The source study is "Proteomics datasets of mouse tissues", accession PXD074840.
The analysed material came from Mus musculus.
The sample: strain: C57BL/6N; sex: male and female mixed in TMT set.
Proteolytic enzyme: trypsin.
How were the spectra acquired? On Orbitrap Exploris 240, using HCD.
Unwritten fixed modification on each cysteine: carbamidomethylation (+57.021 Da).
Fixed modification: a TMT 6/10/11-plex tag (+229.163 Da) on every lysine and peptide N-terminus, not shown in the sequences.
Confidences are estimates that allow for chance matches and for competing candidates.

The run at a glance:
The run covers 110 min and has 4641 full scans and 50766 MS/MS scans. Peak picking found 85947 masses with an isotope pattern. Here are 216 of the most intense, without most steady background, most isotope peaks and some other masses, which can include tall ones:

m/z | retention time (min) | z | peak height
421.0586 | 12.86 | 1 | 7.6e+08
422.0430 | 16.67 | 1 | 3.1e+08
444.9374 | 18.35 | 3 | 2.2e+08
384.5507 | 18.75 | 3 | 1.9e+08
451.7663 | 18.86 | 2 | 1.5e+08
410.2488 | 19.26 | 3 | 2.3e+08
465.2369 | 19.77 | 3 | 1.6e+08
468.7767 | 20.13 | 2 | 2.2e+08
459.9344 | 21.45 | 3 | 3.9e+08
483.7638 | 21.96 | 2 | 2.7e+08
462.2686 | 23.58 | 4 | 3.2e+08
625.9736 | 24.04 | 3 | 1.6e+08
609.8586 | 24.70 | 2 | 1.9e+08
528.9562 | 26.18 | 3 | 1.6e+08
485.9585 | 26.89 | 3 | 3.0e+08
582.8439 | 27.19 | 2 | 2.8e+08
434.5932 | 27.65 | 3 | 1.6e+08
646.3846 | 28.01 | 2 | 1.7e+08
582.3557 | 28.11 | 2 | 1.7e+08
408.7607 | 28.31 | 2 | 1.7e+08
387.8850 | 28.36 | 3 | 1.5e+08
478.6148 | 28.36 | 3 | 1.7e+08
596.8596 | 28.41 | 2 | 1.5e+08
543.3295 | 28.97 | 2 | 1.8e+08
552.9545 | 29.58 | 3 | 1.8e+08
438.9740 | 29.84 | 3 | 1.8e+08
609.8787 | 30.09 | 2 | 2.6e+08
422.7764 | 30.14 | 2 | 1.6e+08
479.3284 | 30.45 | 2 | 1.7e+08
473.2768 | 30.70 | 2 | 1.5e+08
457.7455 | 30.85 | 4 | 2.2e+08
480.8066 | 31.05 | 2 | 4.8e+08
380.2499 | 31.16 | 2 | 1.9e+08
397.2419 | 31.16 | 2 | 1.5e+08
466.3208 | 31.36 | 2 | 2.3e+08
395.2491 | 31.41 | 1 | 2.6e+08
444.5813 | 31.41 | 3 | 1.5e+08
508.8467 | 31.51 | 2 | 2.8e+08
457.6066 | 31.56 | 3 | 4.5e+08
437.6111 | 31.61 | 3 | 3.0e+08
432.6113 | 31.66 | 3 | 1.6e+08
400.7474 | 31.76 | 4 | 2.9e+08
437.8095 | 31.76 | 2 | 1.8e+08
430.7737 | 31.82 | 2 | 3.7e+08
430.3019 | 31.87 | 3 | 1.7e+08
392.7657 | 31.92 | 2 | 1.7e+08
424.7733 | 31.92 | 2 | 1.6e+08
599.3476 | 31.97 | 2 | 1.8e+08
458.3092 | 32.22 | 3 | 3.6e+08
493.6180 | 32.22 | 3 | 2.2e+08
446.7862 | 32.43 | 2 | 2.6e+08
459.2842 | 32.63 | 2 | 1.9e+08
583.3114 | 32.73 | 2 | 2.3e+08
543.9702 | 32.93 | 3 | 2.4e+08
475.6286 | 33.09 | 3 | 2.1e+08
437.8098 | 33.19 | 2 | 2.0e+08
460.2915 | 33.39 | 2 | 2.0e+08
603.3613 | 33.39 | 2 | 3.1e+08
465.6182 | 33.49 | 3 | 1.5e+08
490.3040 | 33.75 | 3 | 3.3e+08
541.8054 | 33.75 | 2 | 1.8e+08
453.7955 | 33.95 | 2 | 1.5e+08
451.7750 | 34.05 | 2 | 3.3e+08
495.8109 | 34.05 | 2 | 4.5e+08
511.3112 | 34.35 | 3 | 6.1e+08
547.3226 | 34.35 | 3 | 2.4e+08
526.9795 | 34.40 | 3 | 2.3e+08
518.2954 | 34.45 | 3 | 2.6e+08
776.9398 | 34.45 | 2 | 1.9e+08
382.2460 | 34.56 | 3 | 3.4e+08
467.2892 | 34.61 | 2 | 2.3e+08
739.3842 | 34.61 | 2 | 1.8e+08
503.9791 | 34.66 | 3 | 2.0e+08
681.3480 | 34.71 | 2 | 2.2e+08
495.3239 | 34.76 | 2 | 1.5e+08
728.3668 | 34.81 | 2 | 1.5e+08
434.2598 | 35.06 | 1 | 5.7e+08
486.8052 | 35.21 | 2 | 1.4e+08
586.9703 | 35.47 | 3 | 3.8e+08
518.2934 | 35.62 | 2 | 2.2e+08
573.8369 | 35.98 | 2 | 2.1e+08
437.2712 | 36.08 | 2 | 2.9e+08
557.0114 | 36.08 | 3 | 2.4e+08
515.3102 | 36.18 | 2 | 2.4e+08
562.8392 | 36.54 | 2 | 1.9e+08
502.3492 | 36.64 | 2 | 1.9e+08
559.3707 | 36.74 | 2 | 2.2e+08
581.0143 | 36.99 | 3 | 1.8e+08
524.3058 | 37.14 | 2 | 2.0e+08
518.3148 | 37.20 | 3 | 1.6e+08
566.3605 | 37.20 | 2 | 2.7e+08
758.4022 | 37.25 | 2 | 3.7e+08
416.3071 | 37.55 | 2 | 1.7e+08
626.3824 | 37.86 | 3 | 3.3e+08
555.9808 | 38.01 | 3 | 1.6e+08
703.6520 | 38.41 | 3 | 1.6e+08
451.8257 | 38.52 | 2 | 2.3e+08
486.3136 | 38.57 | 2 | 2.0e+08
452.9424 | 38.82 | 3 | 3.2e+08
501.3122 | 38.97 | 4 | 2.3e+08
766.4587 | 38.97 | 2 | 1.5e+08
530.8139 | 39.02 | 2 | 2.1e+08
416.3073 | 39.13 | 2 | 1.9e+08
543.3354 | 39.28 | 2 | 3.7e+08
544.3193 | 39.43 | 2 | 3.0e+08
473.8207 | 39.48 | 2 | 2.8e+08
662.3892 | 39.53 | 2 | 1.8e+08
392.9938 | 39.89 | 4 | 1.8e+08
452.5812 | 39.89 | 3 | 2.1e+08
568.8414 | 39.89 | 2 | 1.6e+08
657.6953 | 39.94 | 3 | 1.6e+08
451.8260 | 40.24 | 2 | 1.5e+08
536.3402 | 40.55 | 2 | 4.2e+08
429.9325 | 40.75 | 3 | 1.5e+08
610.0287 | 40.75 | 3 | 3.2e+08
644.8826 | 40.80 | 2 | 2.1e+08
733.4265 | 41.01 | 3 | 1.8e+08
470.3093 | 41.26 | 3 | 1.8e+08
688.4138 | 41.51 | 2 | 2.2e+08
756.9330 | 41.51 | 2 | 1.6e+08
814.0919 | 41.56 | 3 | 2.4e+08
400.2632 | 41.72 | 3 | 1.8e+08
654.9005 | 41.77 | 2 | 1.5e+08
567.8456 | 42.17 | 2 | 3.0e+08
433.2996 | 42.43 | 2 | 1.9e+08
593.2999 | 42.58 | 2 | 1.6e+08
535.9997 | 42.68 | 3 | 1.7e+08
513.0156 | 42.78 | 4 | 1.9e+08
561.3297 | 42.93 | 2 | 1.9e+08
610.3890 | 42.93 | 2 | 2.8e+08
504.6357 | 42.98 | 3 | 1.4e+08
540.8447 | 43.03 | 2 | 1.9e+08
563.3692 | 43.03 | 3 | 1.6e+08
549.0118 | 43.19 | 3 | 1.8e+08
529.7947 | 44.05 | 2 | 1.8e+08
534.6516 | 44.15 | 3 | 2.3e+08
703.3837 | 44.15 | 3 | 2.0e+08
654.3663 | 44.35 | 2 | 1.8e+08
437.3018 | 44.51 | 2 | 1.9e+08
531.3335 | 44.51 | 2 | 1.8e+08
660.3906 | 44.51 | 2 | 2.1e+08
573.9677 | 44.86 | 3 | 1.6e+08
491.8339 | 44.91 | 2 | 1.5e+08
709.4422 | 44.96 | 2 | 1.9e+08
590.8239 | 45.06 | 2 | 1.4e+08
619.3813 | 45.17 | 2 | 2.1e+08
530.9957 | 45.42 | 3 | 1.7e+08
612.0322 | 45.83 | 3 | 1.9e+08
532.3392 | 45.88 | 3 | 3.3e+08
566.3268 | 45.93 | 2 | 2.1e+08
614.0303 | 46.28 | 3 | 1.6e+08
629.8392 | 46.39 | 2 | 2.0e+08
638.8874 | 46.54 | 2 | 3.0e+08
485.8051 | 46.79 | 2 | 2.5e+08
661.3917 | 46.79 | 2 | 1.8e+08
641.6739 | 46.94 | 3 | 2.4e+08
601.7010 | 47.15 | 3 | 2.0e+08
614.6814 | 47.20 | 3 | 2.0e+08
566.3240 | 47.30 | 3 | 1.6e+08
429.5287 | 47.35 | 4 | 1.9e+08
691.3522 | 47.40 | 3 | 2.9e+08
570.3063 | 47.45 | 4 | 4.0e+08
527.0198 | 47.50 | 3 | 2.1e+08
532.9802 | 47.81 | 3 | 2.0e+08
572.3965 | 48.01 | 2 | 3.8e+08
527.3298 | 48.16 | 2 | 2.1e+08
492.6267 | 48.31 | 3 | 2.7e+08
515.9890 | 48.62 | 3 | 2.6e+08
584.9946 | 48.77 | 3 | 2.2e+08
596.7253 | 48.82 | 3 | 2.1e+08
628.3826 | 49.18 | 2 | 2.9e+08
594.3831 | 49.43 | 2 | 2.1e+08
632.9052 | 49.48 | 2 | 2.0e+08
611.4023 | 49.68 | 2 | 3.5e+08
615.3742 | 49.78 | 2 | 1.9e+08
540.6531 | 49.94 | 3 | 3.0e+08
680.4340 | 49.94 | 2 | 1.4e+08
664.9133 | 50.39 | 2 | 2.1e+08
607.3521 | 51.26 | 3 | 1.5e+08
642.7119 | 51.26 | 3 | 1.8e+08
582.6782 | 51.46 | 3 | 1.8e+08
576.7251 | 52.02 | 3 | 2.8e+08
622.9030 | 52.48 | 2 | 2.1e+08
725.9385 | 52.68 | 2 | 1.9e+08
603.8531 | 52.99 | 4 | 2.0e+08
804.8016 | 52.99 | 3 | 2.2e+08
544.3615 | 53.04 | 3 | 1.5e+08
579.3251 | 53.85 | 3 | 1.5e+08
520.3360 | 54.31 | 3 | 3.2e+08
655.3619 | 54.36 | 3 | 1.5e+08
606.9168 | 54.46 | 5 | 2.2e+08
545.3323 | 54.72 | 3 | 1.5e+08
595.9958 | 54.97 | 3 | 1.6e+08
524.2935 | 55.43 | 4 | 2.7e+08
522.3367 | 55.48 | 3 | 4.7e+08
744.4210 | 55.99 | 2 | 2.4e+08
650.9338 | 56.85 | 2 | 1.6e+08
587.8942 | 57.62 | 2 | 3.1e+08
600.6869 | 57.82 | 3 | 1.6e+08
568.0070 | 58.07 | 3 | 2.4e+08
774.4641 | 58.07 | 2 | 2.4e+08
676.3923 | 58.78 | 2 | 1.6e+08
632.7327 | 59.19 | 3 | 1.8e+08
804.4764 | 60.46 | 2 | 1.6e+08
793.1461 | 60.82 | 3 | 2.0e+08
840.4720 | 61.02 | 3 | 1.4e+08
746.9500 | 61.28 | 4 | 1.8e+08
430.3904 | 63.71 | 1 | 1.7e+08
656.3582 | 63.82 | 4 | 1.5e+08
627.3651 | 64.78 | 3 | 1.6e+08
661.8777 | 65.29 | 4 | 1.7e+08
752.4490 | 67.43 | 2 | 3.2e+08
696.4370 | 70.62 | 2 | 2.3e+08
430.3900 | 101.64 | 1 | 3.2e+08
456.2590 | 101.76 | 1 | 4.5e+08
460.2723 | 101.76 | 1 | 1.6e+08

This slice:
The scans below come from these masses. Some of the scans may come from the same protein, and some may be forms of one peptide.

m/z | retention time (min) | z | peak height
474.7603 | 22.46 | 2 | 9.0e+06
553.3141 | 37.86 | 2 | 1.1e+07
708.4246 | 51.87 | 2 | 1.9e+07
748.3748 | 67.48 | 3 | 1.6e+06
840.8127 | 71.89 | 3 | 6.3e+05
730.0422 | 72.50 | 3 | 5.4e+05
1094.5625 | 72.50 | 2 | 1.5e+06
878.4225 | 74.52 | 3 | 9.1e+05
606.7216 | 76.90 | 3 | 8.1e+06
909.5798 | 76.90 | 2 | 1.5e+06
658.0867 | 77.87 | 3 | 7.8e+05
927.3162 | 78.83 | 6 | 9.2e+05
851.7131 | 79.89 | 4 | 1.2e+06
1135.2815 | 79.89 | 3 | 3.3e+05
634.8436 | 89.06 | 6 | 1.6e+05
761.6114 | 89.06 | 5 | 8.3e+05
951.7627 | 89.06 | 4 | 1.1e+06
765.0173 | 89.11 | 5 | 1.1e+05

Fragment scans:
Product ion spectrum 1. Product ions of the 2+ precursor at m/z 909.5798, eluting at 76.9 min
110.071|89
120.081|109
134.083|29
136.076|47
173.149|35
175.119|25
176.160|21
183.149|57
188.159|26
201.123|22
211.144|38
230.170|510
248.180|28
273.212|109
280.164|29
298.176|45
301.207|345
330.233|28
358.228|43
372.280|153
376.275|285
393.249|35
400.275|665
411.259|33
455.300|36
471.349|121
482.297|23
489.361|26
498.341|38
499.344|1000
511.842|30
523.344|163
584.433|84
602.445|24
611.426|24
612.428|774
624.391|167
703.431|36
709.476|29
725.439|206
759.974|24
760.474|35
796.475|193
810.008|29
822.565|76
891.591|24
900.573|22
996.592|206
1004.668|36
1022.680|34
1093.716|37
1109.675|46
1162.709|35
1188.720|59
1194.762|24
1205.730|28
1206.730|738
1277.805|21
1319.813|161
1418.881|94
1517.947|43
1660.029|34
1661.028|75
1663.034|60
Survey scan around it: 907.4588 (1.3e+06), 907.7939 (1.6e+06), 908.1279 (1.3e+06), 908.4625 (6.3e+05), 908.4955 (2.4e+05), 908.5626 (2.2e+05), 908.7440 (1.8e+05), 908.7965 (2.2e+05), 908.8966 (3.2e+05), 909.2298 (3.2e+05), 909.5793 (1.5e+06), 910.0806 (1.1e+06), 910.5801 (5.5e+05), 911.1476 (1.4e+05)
Ion assignments: 376.275 [y1], 523.344 [y2], 624.391 [y3], 725.439 [y4], 796.475 [y5], 996.592 [y7], 1109.675 [y8], 1206.730 [y9], 1319.813 [y10], 1418.881 [y11], 1517.947 [y12], 301.207 [b1], 400.275 [b2], 499.344 [b3], 612.428 [b4], 709.476 [b5], 822.565 [b6], 1022.680 [b8], 1093.716 [b9], 1194.762 [b10], 1188.720 [y9-H2O], 891.591 [b7-H2O], 1004.668 [b8-H2O], 1277.805 [b11-H2O], 273.212 [a1], 372.280 [a2], 471.349 [a3], 584.433 [a4], 900.573 [precursor-H2O 2+], 183.149 [int LP-CO], 201.123 [int IS], 211.144 [int LP], 280.164 [int PIS-H2O], 298.176 [int PIS], 411.259 [int LPIS], 482.297 [int PISLA], 120.081 [F immonium], 230.170 [intact tag]
Match: AVVLPISLATTFK
Posterior probability: 99%
From: Cystathionine gamma-lyase (Cth, Q8VCN5)

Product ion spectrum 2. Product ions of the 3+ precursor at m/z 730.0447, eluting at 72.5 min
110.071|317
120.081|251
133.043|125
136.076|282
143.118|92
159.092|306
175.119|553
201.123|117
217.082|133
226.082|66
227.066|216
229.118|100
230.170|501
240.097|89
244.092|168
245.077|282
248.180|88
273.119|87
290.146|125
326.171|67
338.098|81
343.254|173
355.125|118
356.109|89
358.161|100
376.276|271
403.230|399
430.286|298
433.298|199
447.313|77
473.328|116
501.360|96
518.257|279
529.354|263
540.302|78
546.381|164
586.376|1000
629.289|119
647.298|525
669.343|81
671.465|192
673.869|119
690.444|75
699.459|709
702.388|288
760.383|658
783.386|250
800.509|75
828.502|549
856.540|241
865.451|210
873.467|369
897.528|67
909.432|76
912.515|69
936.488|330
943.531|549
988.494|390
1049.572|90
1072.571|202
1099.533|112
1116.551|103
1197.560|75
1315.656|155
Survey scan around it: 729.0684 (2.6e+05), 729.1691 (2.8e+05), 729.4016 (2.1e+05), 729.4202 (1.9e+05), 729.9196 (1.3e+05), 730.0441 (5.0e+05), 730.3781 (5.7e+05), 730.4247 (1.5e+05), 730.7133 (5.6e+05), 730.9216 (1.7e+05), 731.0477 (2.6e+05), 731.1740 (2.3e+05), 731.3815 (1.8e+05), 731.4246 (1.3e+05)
Ion assignments: 175.119 [y1], 290.146 [y2], 403.230 [y3], 518.257 [y4], 647.298 [y5], 760.383 [y6], 873.467 [y7], 988.494 [y8], 1116.551 [y9], 343.254 [b1], 430.286 [b2], 529.354 [b3], 586.376 [b4], 699.459 [b5], 828.502 [b6], 943.531 [b7], 1072.571 [b8], 1315.656 [b10], 273.119 [y2-NH3], 629.289 [y5-H2O], 1099.533 [y9-NH3], 501.360 [a3], 671.465 [a5], 800.509 [a6], 201.123 [int DL-CO], 217.082 [int ED-CO], 227.066 [int ED-H2O], 229.118 [int DL], 244.092 [int QD], 245.077 [int ED], 358.161 [int LED], 230.170 [intact tag]
Match: LSVGLEDEQDLLEDLDR
Posterior probability: 99%
From: Cystathionine gamma-lyase (Cth, Q8VCN5)

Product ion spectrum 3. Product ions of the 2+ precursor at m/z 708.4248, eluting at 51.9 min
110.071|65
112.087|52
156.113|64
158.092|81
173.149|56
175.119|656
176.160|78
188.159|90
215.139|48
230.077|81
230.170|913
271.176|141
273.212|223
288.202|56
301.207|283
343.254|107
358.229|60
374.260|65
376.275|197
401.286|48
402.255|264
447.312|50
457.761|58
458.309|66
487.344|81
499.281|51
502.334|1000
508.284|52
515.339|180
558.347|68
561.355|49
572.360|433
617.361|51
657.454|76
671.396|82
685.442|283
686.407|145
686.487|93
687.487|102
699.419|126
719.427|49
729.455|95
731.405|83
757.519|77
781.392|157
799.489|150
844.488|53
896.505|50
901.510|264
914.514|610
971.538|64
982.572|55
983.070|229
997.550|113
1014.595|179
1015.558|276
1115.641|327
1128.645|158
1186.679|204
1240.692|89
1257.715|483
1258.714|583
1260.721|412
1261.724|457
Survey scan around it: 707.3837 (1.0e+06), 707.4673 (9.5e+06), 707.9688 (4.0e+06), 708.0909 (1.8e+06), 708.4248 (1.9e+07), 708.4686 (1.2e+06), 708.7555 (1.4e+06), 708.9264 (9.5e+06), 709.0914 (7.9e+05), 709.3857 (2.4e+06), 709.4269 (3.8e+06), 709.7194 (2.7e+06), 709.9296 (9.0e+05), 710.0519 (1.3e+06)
Ion assignments: 175.119 [y1], 288.202 [y2], 401.286 [y3], 502.334 [y4], 617.361 [y5], 731.405 [y6], 844.488 [y7], 901.510 [y8], 1014.595 [y9], 1115.641 [y10], 301.207 [b1], 402.255 [b2], 515.339 [b3], 572.360 [b4], 685.442 [b5], 799.489 [b6], 914.514 [b7], 1015.558 [b8], 1128.645 [b9], 158.092 [y1-NH3], 271.176 [y2-NH3], 896.505 [b7-H2O], 997.550 [b8-H2O], 273.212 [a1], 374.260 [a2], 487.344 [a3], 657.454 [a5], 699.419 [precursor-H2O 2+], 215.139 [int TL], 230.077 [int ND], 112.087 [R-NH3 immonium], 230.170 [intact tag]
Match: ATLGINDTLIR
Posterior probability: 99%
From: Cystathionine gamma-lyase (Cth, Q8VCN5)

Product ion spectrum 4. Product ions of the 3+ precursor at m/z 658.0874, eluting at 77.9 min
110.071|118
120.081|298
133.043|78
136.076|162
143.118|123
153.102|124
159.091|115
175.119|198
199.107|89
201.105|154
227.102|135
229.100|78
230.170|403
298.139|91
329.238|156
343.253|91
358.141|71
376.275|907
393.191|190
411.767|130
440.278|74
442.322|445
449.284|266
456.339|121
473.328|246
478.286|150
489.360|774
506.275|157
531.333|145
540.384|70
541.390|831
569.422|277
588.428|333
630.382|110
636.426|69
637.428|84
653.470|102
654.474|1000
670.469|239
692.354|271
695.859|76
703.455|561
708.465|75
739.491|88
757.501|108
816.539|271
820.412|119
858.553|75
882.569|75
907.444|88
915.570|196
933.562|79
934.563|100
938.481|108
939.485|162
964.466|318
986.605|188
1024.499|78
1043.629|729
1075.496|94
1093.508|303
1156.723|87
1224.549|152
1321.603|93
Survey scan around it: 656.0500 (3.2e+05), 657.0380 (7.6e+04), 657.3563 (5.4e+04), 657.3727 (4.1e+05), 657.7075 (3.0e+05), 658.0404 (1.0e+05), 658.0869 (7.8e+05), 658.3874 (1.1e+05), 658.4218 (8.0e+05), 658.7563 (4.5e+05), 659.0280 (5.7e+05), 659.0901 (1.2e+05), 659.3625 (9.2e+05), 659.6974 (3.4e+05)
Ion assignments: 376.275 [y1], 489.360 [y2], 588.428 [y3], 703.455 [y4], 816.539 [y5], 343.253 [b1], 456.339 [b2], 569.422 [b3], 670.469 [b4], 757.501 [b5], 858.553 [b6], 915.570 [b7], 986.605 [b8], 1043.629 [b9], 1156.723 [b10], 739.491 [b5-H2O], 230.170 [intact tag]
Match: LLLTSTGAGIIDVIK
Posterior probability: 99%
From: Chitinase-like protein 3 (Chil3, O35744)
Further peaks fit a co-eluting peptide: VLVLPMEGSQWLSMR (3+, m/z 659.03): 175.119 [y1], 393.191 [y3], 442.322 [b2], 506.275 [y4], 541.390 [b3], 654.474 [b4], 692.354 [y5], 820.412 [y6], 882.569 [b6], 907.444 [y7], 964.466 [y8], 1093.508 [y9], 1224.549 [y10], 1321.603 [y11]

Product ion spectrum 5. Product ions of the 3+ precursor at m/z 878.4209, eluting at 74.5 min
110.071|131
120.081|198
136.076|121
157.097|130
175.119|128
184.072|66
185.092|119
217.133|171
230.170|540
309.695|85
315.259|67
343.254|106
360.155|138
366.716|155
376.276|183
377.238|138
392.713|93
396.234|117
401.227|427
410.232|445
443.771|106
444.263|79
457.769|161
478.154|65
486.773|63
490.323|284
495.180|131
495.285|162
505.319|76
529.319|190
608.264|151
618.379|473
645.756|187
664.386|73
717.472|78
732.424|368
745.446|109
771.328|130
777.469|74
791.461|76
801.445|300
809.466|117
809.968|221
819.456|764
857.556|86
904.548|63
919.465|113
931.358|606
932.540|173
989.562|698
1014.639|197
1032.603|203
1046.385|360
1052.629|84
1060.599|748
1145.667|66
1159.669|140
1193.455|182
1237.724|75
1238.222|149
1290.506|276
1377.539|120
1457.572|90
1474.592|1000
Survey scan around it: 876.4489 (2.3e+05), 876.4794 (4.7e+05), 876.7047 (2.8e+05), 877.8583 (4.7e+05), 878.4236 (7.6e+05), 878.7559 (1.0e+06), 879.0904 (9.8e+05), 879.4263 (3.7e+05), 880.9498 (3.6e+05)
Ion assignments: 175.119 [y1], 495.180 [y3], 608.264 [y4], 771.328 [y5], 931.358 [y6], 1046.385 [y7], 1193.455 [y8], 1290.506 [y9], 645.756 [y9 2+], 1377.539 [y10], 1474.592 [y11], 377.238 [b1], 490.323 [b2], 618.379 [b3], 732.424 [b4], 819.456 [b5], 932.540 [b6], 989.562 [b7], 1060.599 [b8], 1159.669 [b9], 478.154 [y3-NH3], 1457.572 [y11-NH3], 801.445 [b5-H2O], 791.461 [a5], 904.548 [a6], 1032.603 [a8], 157.097 [int PS-CO], 185.092 [int PS], 360.155 [int PFD], 120.081 [F immonium], 136.076 [Y immonium], 230.170 [intact tag]
Match: FLQNSLGAVPSPFDCYLCCR
Posterior probability: 99%
From: Cystathionine gamma-lyase (Cth, Q8VCN5)

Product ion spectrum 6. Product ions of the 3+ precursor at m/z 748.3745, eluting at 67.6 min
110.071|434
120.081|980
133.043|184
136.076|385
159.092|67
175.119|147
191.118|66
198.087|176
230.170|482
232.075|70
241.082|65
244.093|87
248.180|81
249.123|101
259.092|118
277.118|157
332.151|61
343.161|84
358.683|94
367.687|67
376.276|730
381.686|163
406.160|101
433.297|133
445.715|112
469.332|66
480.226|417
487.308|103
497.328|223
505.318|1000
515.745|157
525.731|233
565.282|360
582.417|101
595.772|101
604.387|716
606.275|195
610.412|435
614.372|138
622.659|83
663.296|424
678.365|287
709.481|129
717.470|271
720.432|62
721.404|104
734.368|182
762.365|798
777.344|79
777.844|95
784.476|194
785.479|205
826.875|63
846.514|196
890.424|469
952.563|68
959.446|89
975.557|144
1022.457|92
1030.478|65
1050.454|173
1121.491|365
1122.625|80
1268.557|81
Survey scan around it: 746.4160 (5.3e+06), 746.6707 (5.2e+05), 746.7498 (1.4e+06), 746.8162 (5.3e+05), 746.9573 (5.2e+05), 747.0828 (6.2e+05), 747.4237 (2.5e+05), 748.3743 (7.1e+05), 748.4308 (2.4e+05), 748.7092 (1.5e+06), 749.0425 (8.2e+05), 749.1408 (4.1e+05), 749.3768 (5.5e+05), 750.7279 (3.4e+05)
Ion assignments: 376.276 [y1], 505.318 [y2], 604.387 [y3], 717.470 [y4], 846.514 [y5], 975.557 [y6], 1122.625 [y7], 606.275 [b3], 663.296 [b4], 762.365 [b5], 890.424 [b6], 1050.454 [b7], 1121.491 [b8], 1268.557 [b9], 487.308 [y2-H2O], 734.368 [a5], 1022.457 [a7], 232.075 [int CA], 241.082 [int EE-H2O], 249.123 [int FE-CO], 259.092 [int EE], 277.118 [int FE], 406.160 [int FEE], 120.081 [F immonium], 133.043 [C(cam) immonium], 230.170 [intact tag]
Match: TCDGVQCAFEELVEK
Posterior probability: 99%
From: Ras-related protein Rab-18 (Rab18, P35293)

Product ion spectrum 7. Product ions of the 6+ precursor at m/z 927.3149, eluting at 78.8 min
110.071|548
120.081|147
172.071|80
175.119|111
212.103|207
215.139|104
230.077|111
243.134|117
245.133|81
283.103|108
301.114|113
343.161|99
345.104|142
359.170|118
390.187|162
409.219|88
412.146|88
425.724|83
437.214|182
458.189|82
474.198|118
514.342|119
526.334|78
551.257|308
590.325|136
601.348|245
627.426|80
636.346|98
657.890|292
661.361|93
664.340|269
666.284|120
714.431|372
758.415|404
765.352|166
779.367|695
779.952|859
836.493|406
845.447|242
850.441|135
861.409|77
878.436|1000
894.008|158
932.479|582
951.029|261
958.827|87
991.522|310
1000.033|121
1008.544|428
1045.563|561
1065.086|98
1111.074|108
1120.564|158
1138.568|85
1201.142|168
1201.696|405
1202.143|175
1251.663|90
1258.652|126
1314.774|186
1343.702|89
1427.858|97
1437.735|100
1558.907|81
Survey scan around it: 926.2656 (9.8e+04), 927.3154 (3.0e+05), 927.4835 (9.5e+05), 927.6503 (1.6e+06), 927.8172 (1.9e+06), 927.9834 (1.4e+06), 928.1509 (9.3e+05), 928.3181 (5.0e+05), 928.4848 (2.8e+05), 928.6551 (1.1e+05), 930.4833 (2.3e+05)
Ion assignments: none made
Match: no confident match

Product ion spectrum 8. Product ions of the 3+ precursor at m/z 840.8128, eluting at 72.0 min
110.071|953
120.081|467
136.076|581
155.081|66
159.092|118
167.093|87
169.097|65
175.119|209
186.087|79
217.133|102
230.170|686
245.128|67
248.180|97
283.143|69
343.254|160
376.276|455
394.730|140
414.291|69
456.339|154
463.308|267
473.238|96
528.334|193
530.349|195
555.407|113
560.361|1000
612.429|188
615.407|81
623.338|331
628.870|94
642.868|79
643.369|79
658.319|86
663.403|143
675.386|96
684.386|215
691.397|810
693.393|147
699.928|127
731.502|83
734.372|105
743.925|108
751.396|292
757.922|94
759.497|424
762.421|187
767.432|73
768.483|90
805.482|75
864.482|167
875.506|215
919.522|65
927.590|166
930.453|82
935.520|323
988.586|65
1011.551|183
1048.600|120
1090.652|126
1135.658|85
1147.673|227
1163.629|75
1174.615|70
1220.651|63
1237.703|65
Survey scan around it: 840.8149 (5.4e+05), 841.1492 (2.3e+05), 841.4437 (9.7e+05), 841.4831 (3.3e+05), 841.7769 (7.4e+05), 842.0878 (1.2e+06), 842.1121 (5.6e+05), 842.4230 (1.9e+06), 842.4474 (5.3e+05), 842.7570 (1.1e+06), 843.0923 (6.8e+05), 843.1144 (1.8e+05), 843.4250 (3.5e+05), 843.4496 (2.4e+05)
Ion assignments: 376.276 [y1], 463.308 [y2], 560.361 [y3], 675.386 [y4], 762.421 [y5], 875.506 [y6], 988.586 [y7], 1135.658 [y8], 343.254 [b1], 456.339 [b2], 555.407 [b3], 612.429 [b4], 759.497 [b5], 927.590 [b7], 1090.652 [b8], 1147.673 [b9], 642.868 [b10 2+], 693.393 [b11 2+], 684.386 [b11-H2O 2+], 757.922 [b12-H2O 2+], 731.502 [a5], 169.097 [int PA], 217.133 [int FP-CO], 245.128 [int FP], 110.071 [H immonium], 120.081 [F immonium], 136.076 [Y immonium], 230.170 [intact tag], 643.369 [b10 2+ isotope]
Match: LIVGFPAYGHTFILSDPSK
Posterior probability: 99%
From: Chitinase-like protein 3 (Chil3, O35744) (or a close relative)

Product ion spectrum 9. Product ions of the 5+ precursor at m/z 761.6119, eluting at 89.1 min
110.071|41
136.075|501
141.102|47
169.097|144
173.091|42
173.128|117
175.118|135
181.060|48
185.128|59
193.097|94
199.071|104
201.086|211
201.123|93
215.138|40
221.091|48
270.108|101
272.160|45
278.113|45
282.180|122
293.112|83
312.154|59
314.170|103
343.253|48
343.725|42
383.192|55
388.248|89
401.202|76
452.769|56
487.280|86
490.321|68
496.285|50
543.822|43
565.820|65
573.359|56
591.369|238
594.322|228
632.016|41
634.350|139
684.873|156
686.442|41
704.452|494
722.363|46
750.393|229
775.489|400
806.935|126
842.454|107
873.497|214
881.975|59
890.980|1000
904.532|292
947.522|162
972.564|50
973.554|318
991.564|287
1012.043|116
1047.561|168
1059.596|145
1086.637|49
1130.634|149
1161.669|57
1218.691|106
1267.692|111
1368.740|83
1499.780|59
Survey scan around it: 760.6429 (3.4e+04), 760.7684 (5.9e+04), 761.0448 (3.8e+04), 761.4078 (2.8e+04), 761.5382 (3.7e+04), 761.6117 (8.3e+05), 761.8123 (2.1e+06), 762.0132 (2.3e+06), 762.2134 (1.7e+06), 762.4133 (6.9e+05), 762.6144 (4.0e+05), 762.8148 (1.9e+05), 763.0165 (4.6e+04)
Ion assignments: 175.118 [y1], 873.497 [y5], 972.564 [y6], 1059.596 [y7], 1130.634 [y8], 565.820 [y8 2+], 1267.692 [y9], 634.350 [y9 2+], 1368.740 [y10], 684.873 [y10 2+], 1499.780 [y11], 750.393 [y11 2+], 806.935 [y12 2+], 842.454 [y13 2+], 890.980 [y14 2+], 594.322 [y14 3+], 947.522 [y15 2+], 632.016 [y15 3+], 1012.043 [y16 2+], 1047.561 [y17 2+], 343.253 [b1], 490.321 [b2], 591.369 [b3], 704.452 [b4], 775.489 [b5], 904.532 [b6], 991.564 [b7], 1161.669 [b9], 1218.691 [b10], 881.975 [y14-H2O 2+], 573.359 [b3-H2O], 686.442 [b4-H2O], 973.554 [b7-H2O], 1086.637 [b8-H2O], 141.102 [int PA-CO], 169.097 [int PA], 173.091 [int AE-CO], 173.128 [int SL-CO], 185.128 [int LA], 193.097 [int GY-CO], 201.086 [int AE], 201.123 [int SL], 215.138 [int TL], 221.091 [int GY], 272.160 [int SLA], 278.113 [int GGY], 282.180 [int LPA], 293.112 [int YE], 314.170 [int LAE], 401.202 [int LAES], 110.071 [H immonium], 136.075 [Y immonium]
Match: LFTLAESLGGYESLAELPAIMTHASVPEKDR
Posterior probability: 99%
From: Cystathionine gamma-lyase (Cth, Q8VCN5)

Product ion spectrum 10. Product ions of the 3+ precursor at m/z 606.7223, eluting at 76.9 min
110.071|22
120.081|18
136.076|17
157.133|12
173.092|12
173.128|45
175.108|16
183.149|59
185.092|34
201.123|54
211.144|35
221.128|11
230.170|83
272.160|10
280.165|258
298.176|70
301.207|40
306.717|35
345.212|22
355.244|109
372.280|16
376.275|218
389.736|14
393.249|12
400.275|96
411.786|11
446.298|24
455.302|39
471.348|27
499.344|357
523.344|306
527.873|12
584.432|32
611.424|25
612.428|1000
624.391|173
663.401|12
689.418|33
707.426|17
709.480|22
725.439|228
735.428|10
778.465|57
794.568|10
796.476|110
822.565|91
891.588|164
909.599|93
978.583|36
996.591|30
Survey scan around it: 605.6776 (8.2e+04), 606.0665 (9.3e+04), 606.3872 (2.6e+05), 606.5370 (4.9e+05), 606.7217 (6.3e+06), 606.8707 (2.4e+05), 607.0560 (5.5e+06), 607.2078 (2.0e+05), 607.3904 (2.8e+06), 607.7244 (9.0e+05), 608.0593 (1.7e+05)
Same neutral mass as scan 1, in a different charge state and at about the same time. Shared peaks include that scan's b5, b6, y1, y2, y3, y4, y5 and y7.
Ion assignments: 376.275 [y1], 523.344 [y2], 624.391 [y3], 725.439 [y4], 796.476 [y5], 996.591 [y7], 301.207 [b1], 400.275 [b2], 499.344 [b3], 612.428 [b4], 709.480 [b5], 822.565 [b6], 909.599 [b7], 707.426 [y4-H2O], 778.465 [y5-H2O], 389.736 [y5-H2O 2+], 978.583 [y7-H2O], 891.588 [b7-H2O], 372.280 [a2], 471.348 [a3], 584.432 [a4], 794.568 [a6], 173.092 [int AT], 173.128 [int IS-CO], 183.149 [int LP-CO], 201.123 [int IS], 211.144 [int LP], 272.160 [int SLA], 280.165 [int PIS-H2O], 298.176 [int PIS], 120.081 [F immonium], 230.170 [intact tag]
Match: AVVLPISLATTFK
Posterior probability: 99%
From: Cystathionine gamma-lyase (Cth, Q8VCN5)

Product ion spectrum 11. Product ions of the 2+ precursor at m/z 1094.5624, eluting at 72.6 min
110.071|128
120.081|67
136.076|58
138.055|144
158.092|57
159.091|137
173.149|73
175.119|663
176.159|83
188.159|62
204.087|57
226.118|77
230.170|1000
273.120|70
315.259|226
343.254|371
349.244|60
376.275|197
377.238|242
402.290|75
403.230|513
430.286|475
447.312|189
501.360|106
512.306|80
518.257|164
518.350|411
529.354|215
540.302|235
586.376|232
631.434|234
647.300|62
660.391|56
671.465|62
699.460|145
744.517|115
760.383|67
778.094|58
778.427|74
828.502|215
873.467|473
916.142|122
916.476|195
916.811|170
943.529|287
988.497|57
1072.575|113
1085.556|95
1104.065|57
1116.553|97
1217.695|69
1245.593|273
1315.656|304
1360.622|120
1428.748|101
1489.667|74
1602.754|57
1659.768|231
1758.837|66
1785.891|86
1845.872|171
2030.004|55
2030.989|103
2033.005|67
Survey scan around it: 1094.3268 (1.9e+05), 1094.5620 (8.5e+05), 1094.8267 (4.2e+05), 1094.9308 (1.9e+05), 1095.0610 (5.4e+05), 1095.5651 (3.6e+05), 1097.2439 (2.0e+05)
Same neutral mass as scan 2, in a different charge state and at about the same time. The peaks in common include that scan's y1, y3, y4, y5, y6, y7, y8 and y9.
Ion assignments: 175.119 [y1], 403.230 [y3], 518.257 [y4], 647.300 [y5], 760.383 [y6], 873.467 [y7], 988.497 [y8], 1116.553 [y9], 1245.593 [y10], 1360.622 [y11], 1489.667 [y12], 1602.754 [y13], 1659.768 [y14], 1758.837 [y15], 1845.872 [y16], 343.254 [b1], 430.286 [b2], 529.354 [b3], 586.376 [b4], 699.460 [b5], 828.502 [b6], 943.529 [b7], 1072.575 [b8], 1315.656 [b10], 1428.748 [b11], 1785.891 [b14], 158.092 [y1-NH3], 273.120 [y2-NH3], 315.259 [a1], 402.290 [a2], 501.360 [a3], 671.465 [a5], 1085.556 [precursor-H2O 2+], 230.170 [intact tag]
Match: LSVGLEDEQDLLEDLDR
Posterior probability: 99%
From: Cystathionine gamma-lyase (Cth, Q8VCN5)

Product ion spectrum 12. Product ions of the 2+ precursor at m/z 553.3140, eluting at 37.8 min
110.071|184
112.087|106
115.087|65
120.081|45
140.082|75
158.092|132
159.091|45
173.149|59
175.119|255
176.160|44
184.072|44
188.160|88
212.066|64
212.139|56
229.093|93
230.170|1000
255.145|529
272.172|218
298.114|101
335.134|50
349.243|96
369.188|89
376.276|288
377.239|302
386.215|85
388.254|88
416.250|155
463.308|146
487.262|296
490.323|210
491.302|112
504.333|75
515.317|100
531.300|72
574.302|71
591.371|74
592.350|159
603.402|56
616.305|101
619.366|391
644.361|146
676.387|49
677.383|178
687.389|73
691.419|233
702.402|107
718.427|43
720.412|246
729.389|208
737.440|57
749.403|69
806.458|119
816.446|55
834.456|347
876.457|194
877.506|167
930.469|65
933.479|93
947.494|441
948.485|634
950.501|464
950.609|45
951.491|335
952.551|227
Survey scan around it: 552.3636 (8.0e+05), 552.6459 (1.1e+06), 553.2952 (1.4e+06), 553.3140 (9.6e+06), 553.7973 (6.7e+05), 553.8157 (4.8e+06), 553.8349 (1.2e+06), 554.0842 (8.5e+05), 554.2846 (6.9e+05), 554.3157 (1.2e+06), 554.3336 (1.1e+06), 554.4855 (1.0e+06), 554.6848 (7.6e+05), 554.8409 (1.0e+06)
Ion assignments: 175.119 [y1], 272.172 [y2], 386.215 [y3], 487.262 [y4], 616.305 [y5], 729.389 [y6], 377.239 [b1], 490.323 [b2], 619.366 [b3], 720.412 [b4], 834.456 [b5], 158.092 [y1-NH3], 255.145 [y2-NH3], 369.188 [y3-NH3], 702.402 [b4-H2O], 816.446 [b5-H2O], 349.243 [a1], 591.371 [a3], 806.458 [a5], 112.087 [R-NH3 immonium], 120.081 [F immonium], 230.170 [intact tag]
Match: FLETNPR
Posterior probability: 99%
From: Cystathionine gamma-lyase (Cth, Q8VCN5)

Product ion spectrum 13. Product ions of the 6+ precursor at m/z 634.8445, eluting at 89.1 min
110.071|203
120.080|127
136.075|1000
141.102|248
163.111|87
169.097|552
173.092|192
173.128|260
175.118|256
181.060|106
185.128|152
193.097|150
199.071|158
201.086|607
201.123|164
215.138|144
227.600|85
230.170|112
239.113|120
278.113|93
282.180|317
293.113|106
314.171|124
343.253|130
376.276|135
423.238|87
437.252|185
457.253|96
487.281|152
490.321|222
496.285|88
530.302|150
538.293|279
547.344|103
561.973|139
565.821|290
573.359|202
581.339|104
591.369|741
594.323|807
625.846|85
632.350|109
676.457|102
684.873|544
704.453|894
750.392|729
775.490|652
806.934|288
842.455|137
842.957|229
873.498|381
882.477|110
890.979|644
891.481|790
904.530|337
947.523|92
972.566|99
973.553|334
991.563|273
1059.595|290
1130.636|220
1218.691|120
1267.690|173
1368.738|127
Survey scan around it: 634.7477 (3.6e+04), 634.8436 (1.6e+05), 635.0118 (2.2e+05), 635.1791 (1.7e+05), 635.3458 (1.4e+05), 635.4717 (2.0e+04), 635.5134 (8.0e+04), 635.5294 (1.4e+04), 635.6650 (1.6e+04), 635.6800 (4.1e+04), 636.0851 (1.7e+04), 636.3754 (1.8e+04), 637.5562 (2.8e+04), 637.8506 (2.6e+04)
Same neutral mass as scan 9, at another charge and at about the same time. Shared peaks include that scan's y10, y10 2+, y11 2+, y12 2+, y13 2+, y14 2+, y14 3+ and y15 2+.
Ion assignments: 175.118 [y1], 873.498 [y5], 437.252 [y5 2+], 972.566 [y6], 1059.595 [y7], 530.302 [y7 2+], 1130.636 [y8], 565.821 [y8 2+], 1267.690 [y9], 423.238 [y9 3+], 1368.738 [y10], 684.873 [y10 2+], 750.392 [y11 2+], 806.934 [y12 2+], 538.293 [y12 3+], 842.455 [y13 2+], 561.973 [y13 3+], 890.979 [y14 2+], 594.323 [y14 3+], 947.523 [y15 2+], 343.253 [b1], 490.321 [b2], 591.369 [b3], 704.453 [b4], 775.490 [b5], 904.530 [b6], 991.563 [b7], 1218.691 [b10], 573.359 [b3-H2O], 973.553 [b7-H2O], 676.457 [a4], 141.102 [int PA-CO], 169.097 [int PA], 173.092 [int AE-CO], 173.128 [int SL-CO], 185.128 [int LA], 201.086 [int AE], 201.123 [int SL], 215.138 [int TL], 239.113 [int TH], 278.113 [int GGY], 282.180 [int LPA], 293.113 [int YE], 314.171 [int LAE], 110.071 [H immonium], 120.080 [F immonium], 136.075 [Y immonium], 230.170 [intact tag], 842.957 [y13 2+ isotope], 891.481 [y14 2+ isotope]
Match: LFTLAESLGGYESLAELPAIMTHASVPEKDR
Posterior probability: 99%
From: Cystathionine gamma-lyase (Cth, Q8VCN5)

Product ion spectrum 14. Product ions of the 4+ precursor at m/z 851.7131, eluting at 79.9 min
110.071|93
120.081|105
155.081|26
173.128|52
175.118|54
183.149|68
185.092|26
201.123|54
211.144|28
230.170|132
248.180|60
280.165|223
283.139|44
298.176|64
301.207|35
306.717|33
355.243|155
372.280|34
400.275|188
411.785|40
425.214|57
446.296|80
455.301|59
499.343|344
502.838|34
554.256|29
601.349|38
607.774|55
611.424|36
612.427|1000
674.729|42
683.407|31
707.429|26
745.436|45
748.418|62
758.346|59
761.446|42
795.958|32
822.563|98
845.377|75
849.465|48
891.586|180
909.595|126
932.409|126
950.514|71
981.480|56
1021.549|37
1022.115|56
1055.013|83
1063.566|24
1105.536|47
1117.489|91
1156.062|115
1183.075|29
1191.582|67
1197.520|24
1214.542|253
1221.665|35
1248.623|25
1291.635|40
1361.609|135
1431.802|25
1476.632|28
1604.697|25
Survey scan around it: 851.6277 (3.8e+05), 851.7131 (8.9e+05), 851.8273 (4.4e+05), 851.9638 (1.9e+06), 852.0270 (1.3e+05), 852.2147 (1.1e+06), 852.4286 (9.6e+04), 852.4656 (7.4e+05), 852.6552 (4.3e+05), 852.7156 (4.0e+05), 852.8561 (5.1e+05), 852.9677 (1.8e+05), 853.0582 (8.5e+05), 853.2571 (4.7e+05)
Relative to scan 10, this peptide measures about 1585.68 Da heavier. Recurring here: that scan's b1, b2, b3, b4, b6 and b7.
Ion assignments: 175.118 [y1], 425.214 [y3], 554.256 [y4], 758.346 [y6], 845.377 [y7], 932.409 [y8], 1117.489 [y10], 1214.542 [y11], 607.774 [y11 2+], 1361.609 [y12], 1476.632 [y13], 1604.697 [y14], 981.480 [y15 2+], 1055.013 [y16 2+], 1105.536 [y17 2+], 1156.062 [y18 2+], 1191.582 [y19 2+], 1291.635 [y21 2+], 301.207 [b1], 400.275 [b2], 499.343 [b3], 612.427 [b4], 822.563 [b6], 909.595 [b7], 1022.115 [b15 2+], 1197.520 [y11-NH3], 1183.075 [y19-NH3 2+], 891.586 [b7-H2O], 372.280 [a2], 155.081 [int PG], 173.128 [int IS-CO], 183.149 [int LP-CO], 201.123 [int IS], 211.144 [int LP], 280.165 [int PIS-H2O], 283.139 [int PGQ], 298.176 [int PIS], 601.349 [int KQD], 707.429 [int TTFK], 748.418 [int FKQD], 120.081 [F immonium], 230.170 [intact tag]
Match: AVVLPISLATTFKQDFPGQSSGFEYSR
Posterior probability: 99%
From: Cystathionine gamma-lyase (Cth, Q8VCN5)

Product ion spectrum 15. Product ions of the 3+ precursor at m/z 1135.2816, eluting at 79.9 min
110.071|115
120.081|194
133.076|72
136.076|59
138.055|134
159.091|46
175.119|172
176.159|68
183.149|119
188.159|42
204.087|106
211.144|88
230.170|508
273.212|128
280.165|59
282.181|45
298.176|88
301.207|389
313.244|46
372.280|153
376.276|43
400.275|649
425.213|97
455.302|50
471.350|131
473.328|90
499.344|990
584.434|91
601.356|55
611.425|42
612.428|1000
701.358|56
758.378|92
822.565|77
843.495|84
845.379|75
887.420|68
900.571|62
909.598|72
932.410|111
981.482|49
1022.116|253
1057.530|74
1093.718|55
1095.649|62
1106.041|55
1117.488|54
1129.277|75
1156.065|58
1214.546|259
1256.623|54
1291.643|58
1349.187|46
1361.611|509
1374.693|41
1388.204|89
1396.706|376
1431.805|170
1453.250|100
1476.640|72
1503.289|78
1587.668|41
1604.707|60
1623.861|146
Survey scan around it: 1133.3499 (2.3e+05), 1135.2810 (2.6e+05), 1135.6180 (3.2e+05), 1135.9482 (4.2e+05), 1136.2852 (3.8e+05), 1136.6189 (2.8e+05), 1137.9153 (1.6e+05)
Same neutral mass as scan 14, in a different charge state and at about the same time. The peaks in common include scan 14's y10, y11, y12, y13, y14, y15 2+, y18 2+ and y21 2+.
Ion assignments: 175.119 [y1], 425.213 [y3], 845.379 [y7], 932.410 [y8], 1117.488 [y10], 1214.546 [y11], 1361.611 [y12], 1476.640 [y13], 1604.707 [y14], 981.482 [y15 2+], 1156.065 [y18 2+], 1291.643 [y21 2+], 1396.706 [y23 2+], 1453.250 [y24 2+], 301.207 [b1], 400.275 [b2], 499.344 [b3], 612.428 [b4], 822.565 [b6], 909.598 [b7], 1093.718 [b9], 900.571 [b13 2+], 1022.116 [b15 2+], 1095.649 [b16 2+], 1587.668 [y14-NH3], 1388.204 [y23-NH3 2+], 273.212 [a1], 372.280 [a2], 471.350 [a3], 584.434 [a4], 1129.277 [precursor-H2O 3+], 183.149 [int LP-CO], 211.144 [int LP], 280.165 [int PIS-H2O], 298.176 [int PIS], 120.081 [F immonium], 136.076 [Y immonium], 230.170 [intact tag]
Match: AVVLPISLATTFKQDFPGQSSGFEYSR
Posterior probability: 99%
From: Cystathionine gamma-lyase (Cth, Q8VCN5)

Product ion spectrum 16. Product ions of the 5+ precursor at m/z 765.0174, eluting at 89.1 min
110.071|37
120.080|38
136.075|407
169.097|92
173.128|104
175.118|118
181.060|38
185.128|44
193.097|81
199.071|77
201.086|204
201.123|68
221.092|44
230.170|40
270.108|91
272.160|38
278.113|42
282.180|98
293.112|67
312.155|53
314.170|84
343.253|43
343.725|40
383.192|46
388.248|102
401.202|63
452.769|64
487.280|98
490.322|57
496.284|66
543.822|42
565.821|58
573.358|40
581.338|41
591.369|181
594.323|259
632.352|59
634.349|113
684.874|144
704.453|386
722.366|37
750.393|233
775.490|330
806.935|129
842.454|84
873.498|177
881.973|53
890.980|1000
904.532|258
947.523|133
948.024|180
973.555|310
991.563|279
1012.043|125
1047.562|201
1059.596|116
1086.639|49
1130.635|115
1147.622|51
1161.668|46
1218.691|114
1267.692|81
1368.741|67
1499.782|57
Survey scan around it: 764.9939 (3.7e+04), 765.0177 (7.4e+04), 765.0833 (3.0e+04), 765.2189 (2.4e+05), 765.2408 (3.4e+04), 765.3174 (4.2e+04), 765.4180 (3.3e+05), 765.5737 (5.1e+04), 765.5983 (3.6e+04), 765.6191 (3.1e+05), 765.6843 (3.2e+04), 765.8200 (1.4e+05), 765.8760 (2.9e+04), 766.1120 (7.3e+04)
Ion assignments: 175.118 [y1], 873.498 [y5], 1059.596 [y7], 1130.635 [y8], 565.821 [y8 2+], 1267.692 [y9], 634.349 [y9 2+], 1368.741 [y10], 684.874 [y10 2+], 1499.782 [y11], 750.393 [y11 2+], 806.935 [y12 2+], 842.454 [y13 2+], 343.253 [b1], 490.322 [b2], 591.369 [b3], 704.453 [b4], 775.490 [b5], 904.532 [b6], 991.563 [b7], 1161.668 [b9], 1218.691 [b10], 573.358 [b3-H2O], 973.555 [b7-H2O], 1086.639 [b8-H2O], 173.128 [int SL-CO], 185.128 [int LA], 193.097 [int GY-CO], 201.086 [int AE], 201.123 [int SL], 221.092 [int GY], 272.160 [int SLA], 278.113 [int GGY], 293.112 [int YE], 314.170 [int LAE], 401.202 [int LAES], 110.071 [H immonium], 120.080 [F immonium], 136.075 [Y immonium], 230.170 [intact tag]
Match: LFTLAESLGGYESLAELP[Oxidation]AIMTHASVPEKDR isolated at M+1
Posterior probability: 90%
From: Cystathionine gamma-lyase (Cth, Q8VCN5)

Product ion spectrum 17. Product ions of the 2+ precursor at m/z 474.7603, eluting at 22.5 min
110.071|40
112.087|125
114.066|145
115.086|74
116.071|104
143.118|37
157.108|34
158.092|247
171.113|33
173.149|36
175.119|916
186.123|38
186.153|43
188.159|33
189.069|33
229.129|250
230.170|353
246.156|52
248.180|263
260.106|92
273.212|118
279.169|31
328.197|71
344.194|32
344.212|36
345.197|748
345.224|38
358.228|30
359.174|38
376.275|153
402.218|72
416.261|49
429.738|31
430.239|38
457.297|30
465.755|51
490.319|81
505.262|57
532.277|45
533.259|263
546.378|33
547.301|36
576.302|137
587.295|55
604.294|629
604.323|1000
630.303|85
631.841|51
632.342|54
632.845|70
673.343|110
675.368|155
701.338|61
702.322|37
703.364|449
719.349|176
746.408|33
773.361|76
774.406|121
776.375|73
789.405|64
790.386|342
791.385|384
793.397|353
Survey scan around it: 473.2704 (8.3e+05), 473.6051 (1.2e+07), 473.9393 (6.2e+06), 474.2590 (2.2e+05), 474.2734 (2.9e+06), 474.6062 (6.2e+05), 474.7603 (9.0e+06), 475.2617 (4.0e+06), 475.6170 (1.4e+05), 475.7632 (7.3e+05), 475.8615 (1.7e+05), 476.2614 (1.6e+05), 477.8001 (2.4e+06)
Ion assignments: 175.119 [y1], 246.156 [y2], 345.224 [y3], 416.261 [y4], 547.301 [y5], 604.323 [y6], 345.197 [b1], 402.218 [b2], 533.259 [b3], 604.294 [b4], 703.364 [b5], 774.406 [b6], 157.108 [y1-H2O], 158.092 [y1-NH3], 229.129 [y2-NH3], 328.197 [y3-NH3], 587.295 [y6-NH3], 505.262 [a3], 576.302 [a4], 675.368 [a5], 746.408 [a6], 465.755 [precursor-H2O 2+], 143.118 [int AV-CO], 171.113 [int AV], 189.069 [int GM], 260.106 [int GMA], 359.174 [int GMAV], 112.087 [R-NH3 immonium], 230.170 [intact tag]
Match: N[Deamidated]GMAVAR
Posterior probability: 99%
From: Cystathionine gamma-lyase (Cth, Q8VCN5)

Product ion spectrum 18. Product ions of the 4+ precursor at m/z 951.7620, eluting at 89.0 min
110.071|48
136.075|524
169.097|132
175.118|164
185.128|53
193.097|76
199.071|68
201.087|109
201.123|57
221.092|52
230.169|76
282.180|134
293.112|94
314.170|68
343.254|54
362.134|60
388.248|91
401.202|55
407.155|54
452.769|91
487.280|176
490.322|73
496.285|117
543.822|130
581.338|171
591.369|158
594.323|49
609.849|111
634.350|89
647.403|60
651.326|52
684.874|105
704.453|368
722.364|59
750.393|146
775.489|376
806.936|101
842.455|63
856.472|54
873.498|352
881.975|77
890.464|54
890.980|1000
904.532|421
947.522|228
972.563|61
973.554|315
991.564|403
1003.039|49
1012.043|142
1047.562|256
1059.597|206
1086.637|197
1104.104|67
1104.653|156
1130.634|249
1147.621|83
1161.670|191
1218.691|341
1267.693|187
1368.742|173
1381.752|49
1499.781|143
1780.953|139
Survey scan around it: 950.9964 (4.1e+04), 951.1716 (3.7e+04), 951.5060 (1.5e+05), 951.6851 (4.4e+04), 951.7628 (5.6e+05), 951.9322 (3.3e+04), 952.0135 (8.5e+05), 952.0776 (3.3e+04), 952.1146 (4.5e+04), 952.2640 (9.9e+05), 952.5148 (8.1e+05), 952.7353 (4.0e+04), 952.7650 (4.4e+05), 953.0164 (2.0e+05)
Same neutral mass as scan 9, in a different charge state and at about the same time. Recurring here: scan 9's y11 2+, y12 2+, y13 2+, y14 2+, y14 3+, y15 2+, y16 2+ and y17 2+.
Ion assignments: 175.118 [y1], 647.403 [y3], 873.498 [y5], 972.563 [y6], 1059.597 [y7], 1130.634 [y8], 1267.693 [y9], 634.350 [y9 2+], 1368.742 [y10], 684.874 [y10 2+], 1499.781 [y11], 750.393 [y11 2+], 806.936 [y12 2+], 842.455 [y13 2+], 1780.953 [y14], 890.980 [y14 2+], 594.323 [y14 3+], 947.522 [y15 2+], 1012.043 [y16 2+], 1047.562 [y17 2+], 1104.104 [y18 2+], 1147.621 [y19 2+], 343.254 [b1], 490.322 [b2], 591.369 [b3], 704.453 [b4], 775.489 [b5], 904.532 [b6], 991.564 [b7], 1104.653 [b8], 1161.670 [b9], 1218.691 [b10], 1381.752 [b11], 856.472 [y5-NH3], 881.975 [y14-H2O 2+], 1003.039 [y16-H2O 2+], 973.554 [b7-H2O], 1086.637 [b8-H2O], 169.097 [int PA], 185.128 [int LA], 193.097 [int GY-CO], 201.087 [int AE], 201.123 [int SL], 221.092 [int GY], 282.180 [int LPA], 293.112 [int YE], 314.170 [int LAE], 401.202 [int LAES], 407.155 [int GGYE], 651.326 [int PAIMTH], 110.071 [H immonium], 136.075 [Y immonium], 230.169 [intact tag]
Match: LFTLAESLGGYESLAELPAIMTHASVPEKDR
Posterior probability: 99%
From: Cystathionine gamma-lyase (Cth, Q8VCN5)

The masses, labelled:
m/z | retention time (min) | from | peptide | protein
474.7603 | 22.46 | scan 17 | N[Deamidated]GMAVAR | Cth
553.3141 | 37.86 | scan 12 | FLETNPR | Cth
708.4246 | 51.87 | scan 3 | ATLGINDTLIR | Cth
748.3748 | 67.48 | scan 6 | TCDGVQCAFEELVEK | Rab18
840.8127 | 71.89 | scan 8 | LIVGFPAYGHTFILSDPSK | Chil3 (or a close relative)
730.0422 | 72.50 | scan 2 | LSVGLEDEQDLLEDLDR | Cth
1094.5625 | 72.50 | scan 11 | LSVGLEDEQDLLEDLDR | Cth
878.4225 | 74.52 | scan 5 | FLQNSLGAVPSPFDCYLCCR | Cth
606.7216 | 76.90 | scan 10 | AVVLPISLATTFK | Cth
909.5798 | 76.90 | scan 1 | AVVLPISLATTFK | Cth
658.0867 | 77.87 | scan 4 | LLLTSTGAGIIDVIK | Chil3
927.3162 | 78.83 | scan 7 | not assigned | -
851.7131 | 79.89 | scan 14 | AVVLPISLATTFKQDFPGQSSGFEYSR | Cth
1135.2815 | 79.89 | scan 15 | AVVLPISLATTFKQDFPGQSSGFEYSR | Cth
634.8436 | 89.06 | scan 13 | LFTLAESLGGYESLAELPAIMTHASVPEKDR | Cth
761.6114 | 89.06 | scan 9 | LFTLAESLGGYESLAELPAIMTHASVPEKDR | Cth
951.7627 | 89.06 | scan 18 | LFTLAESLGGYESLAELPAIMTHASVPEKDR | Cth
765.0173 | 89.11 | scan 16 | LFTLAESLGGYESLAELP[Oxidation]AIMTHASVPEKDR isolated at M+1 | Cth

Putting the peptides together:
- Scans 1, 2, 3, 5, 9, 10, 11, 12, 13, 14, 15, 16, 17 and 18: 8 peptides of Cystathionine gamma-lyase (Cth, Q8VCN5). These scans cover residues 35-61, 237-256, 271-284 and 333-391 of its 398 residues.
- Scans 4 and 8: 2 peptides of Chitinase-like protein 3 (Chil3, O35744). These scans cover residues 178-192 and 260-278 of its 398 residues. 1 of the peptides could also come from a close relative.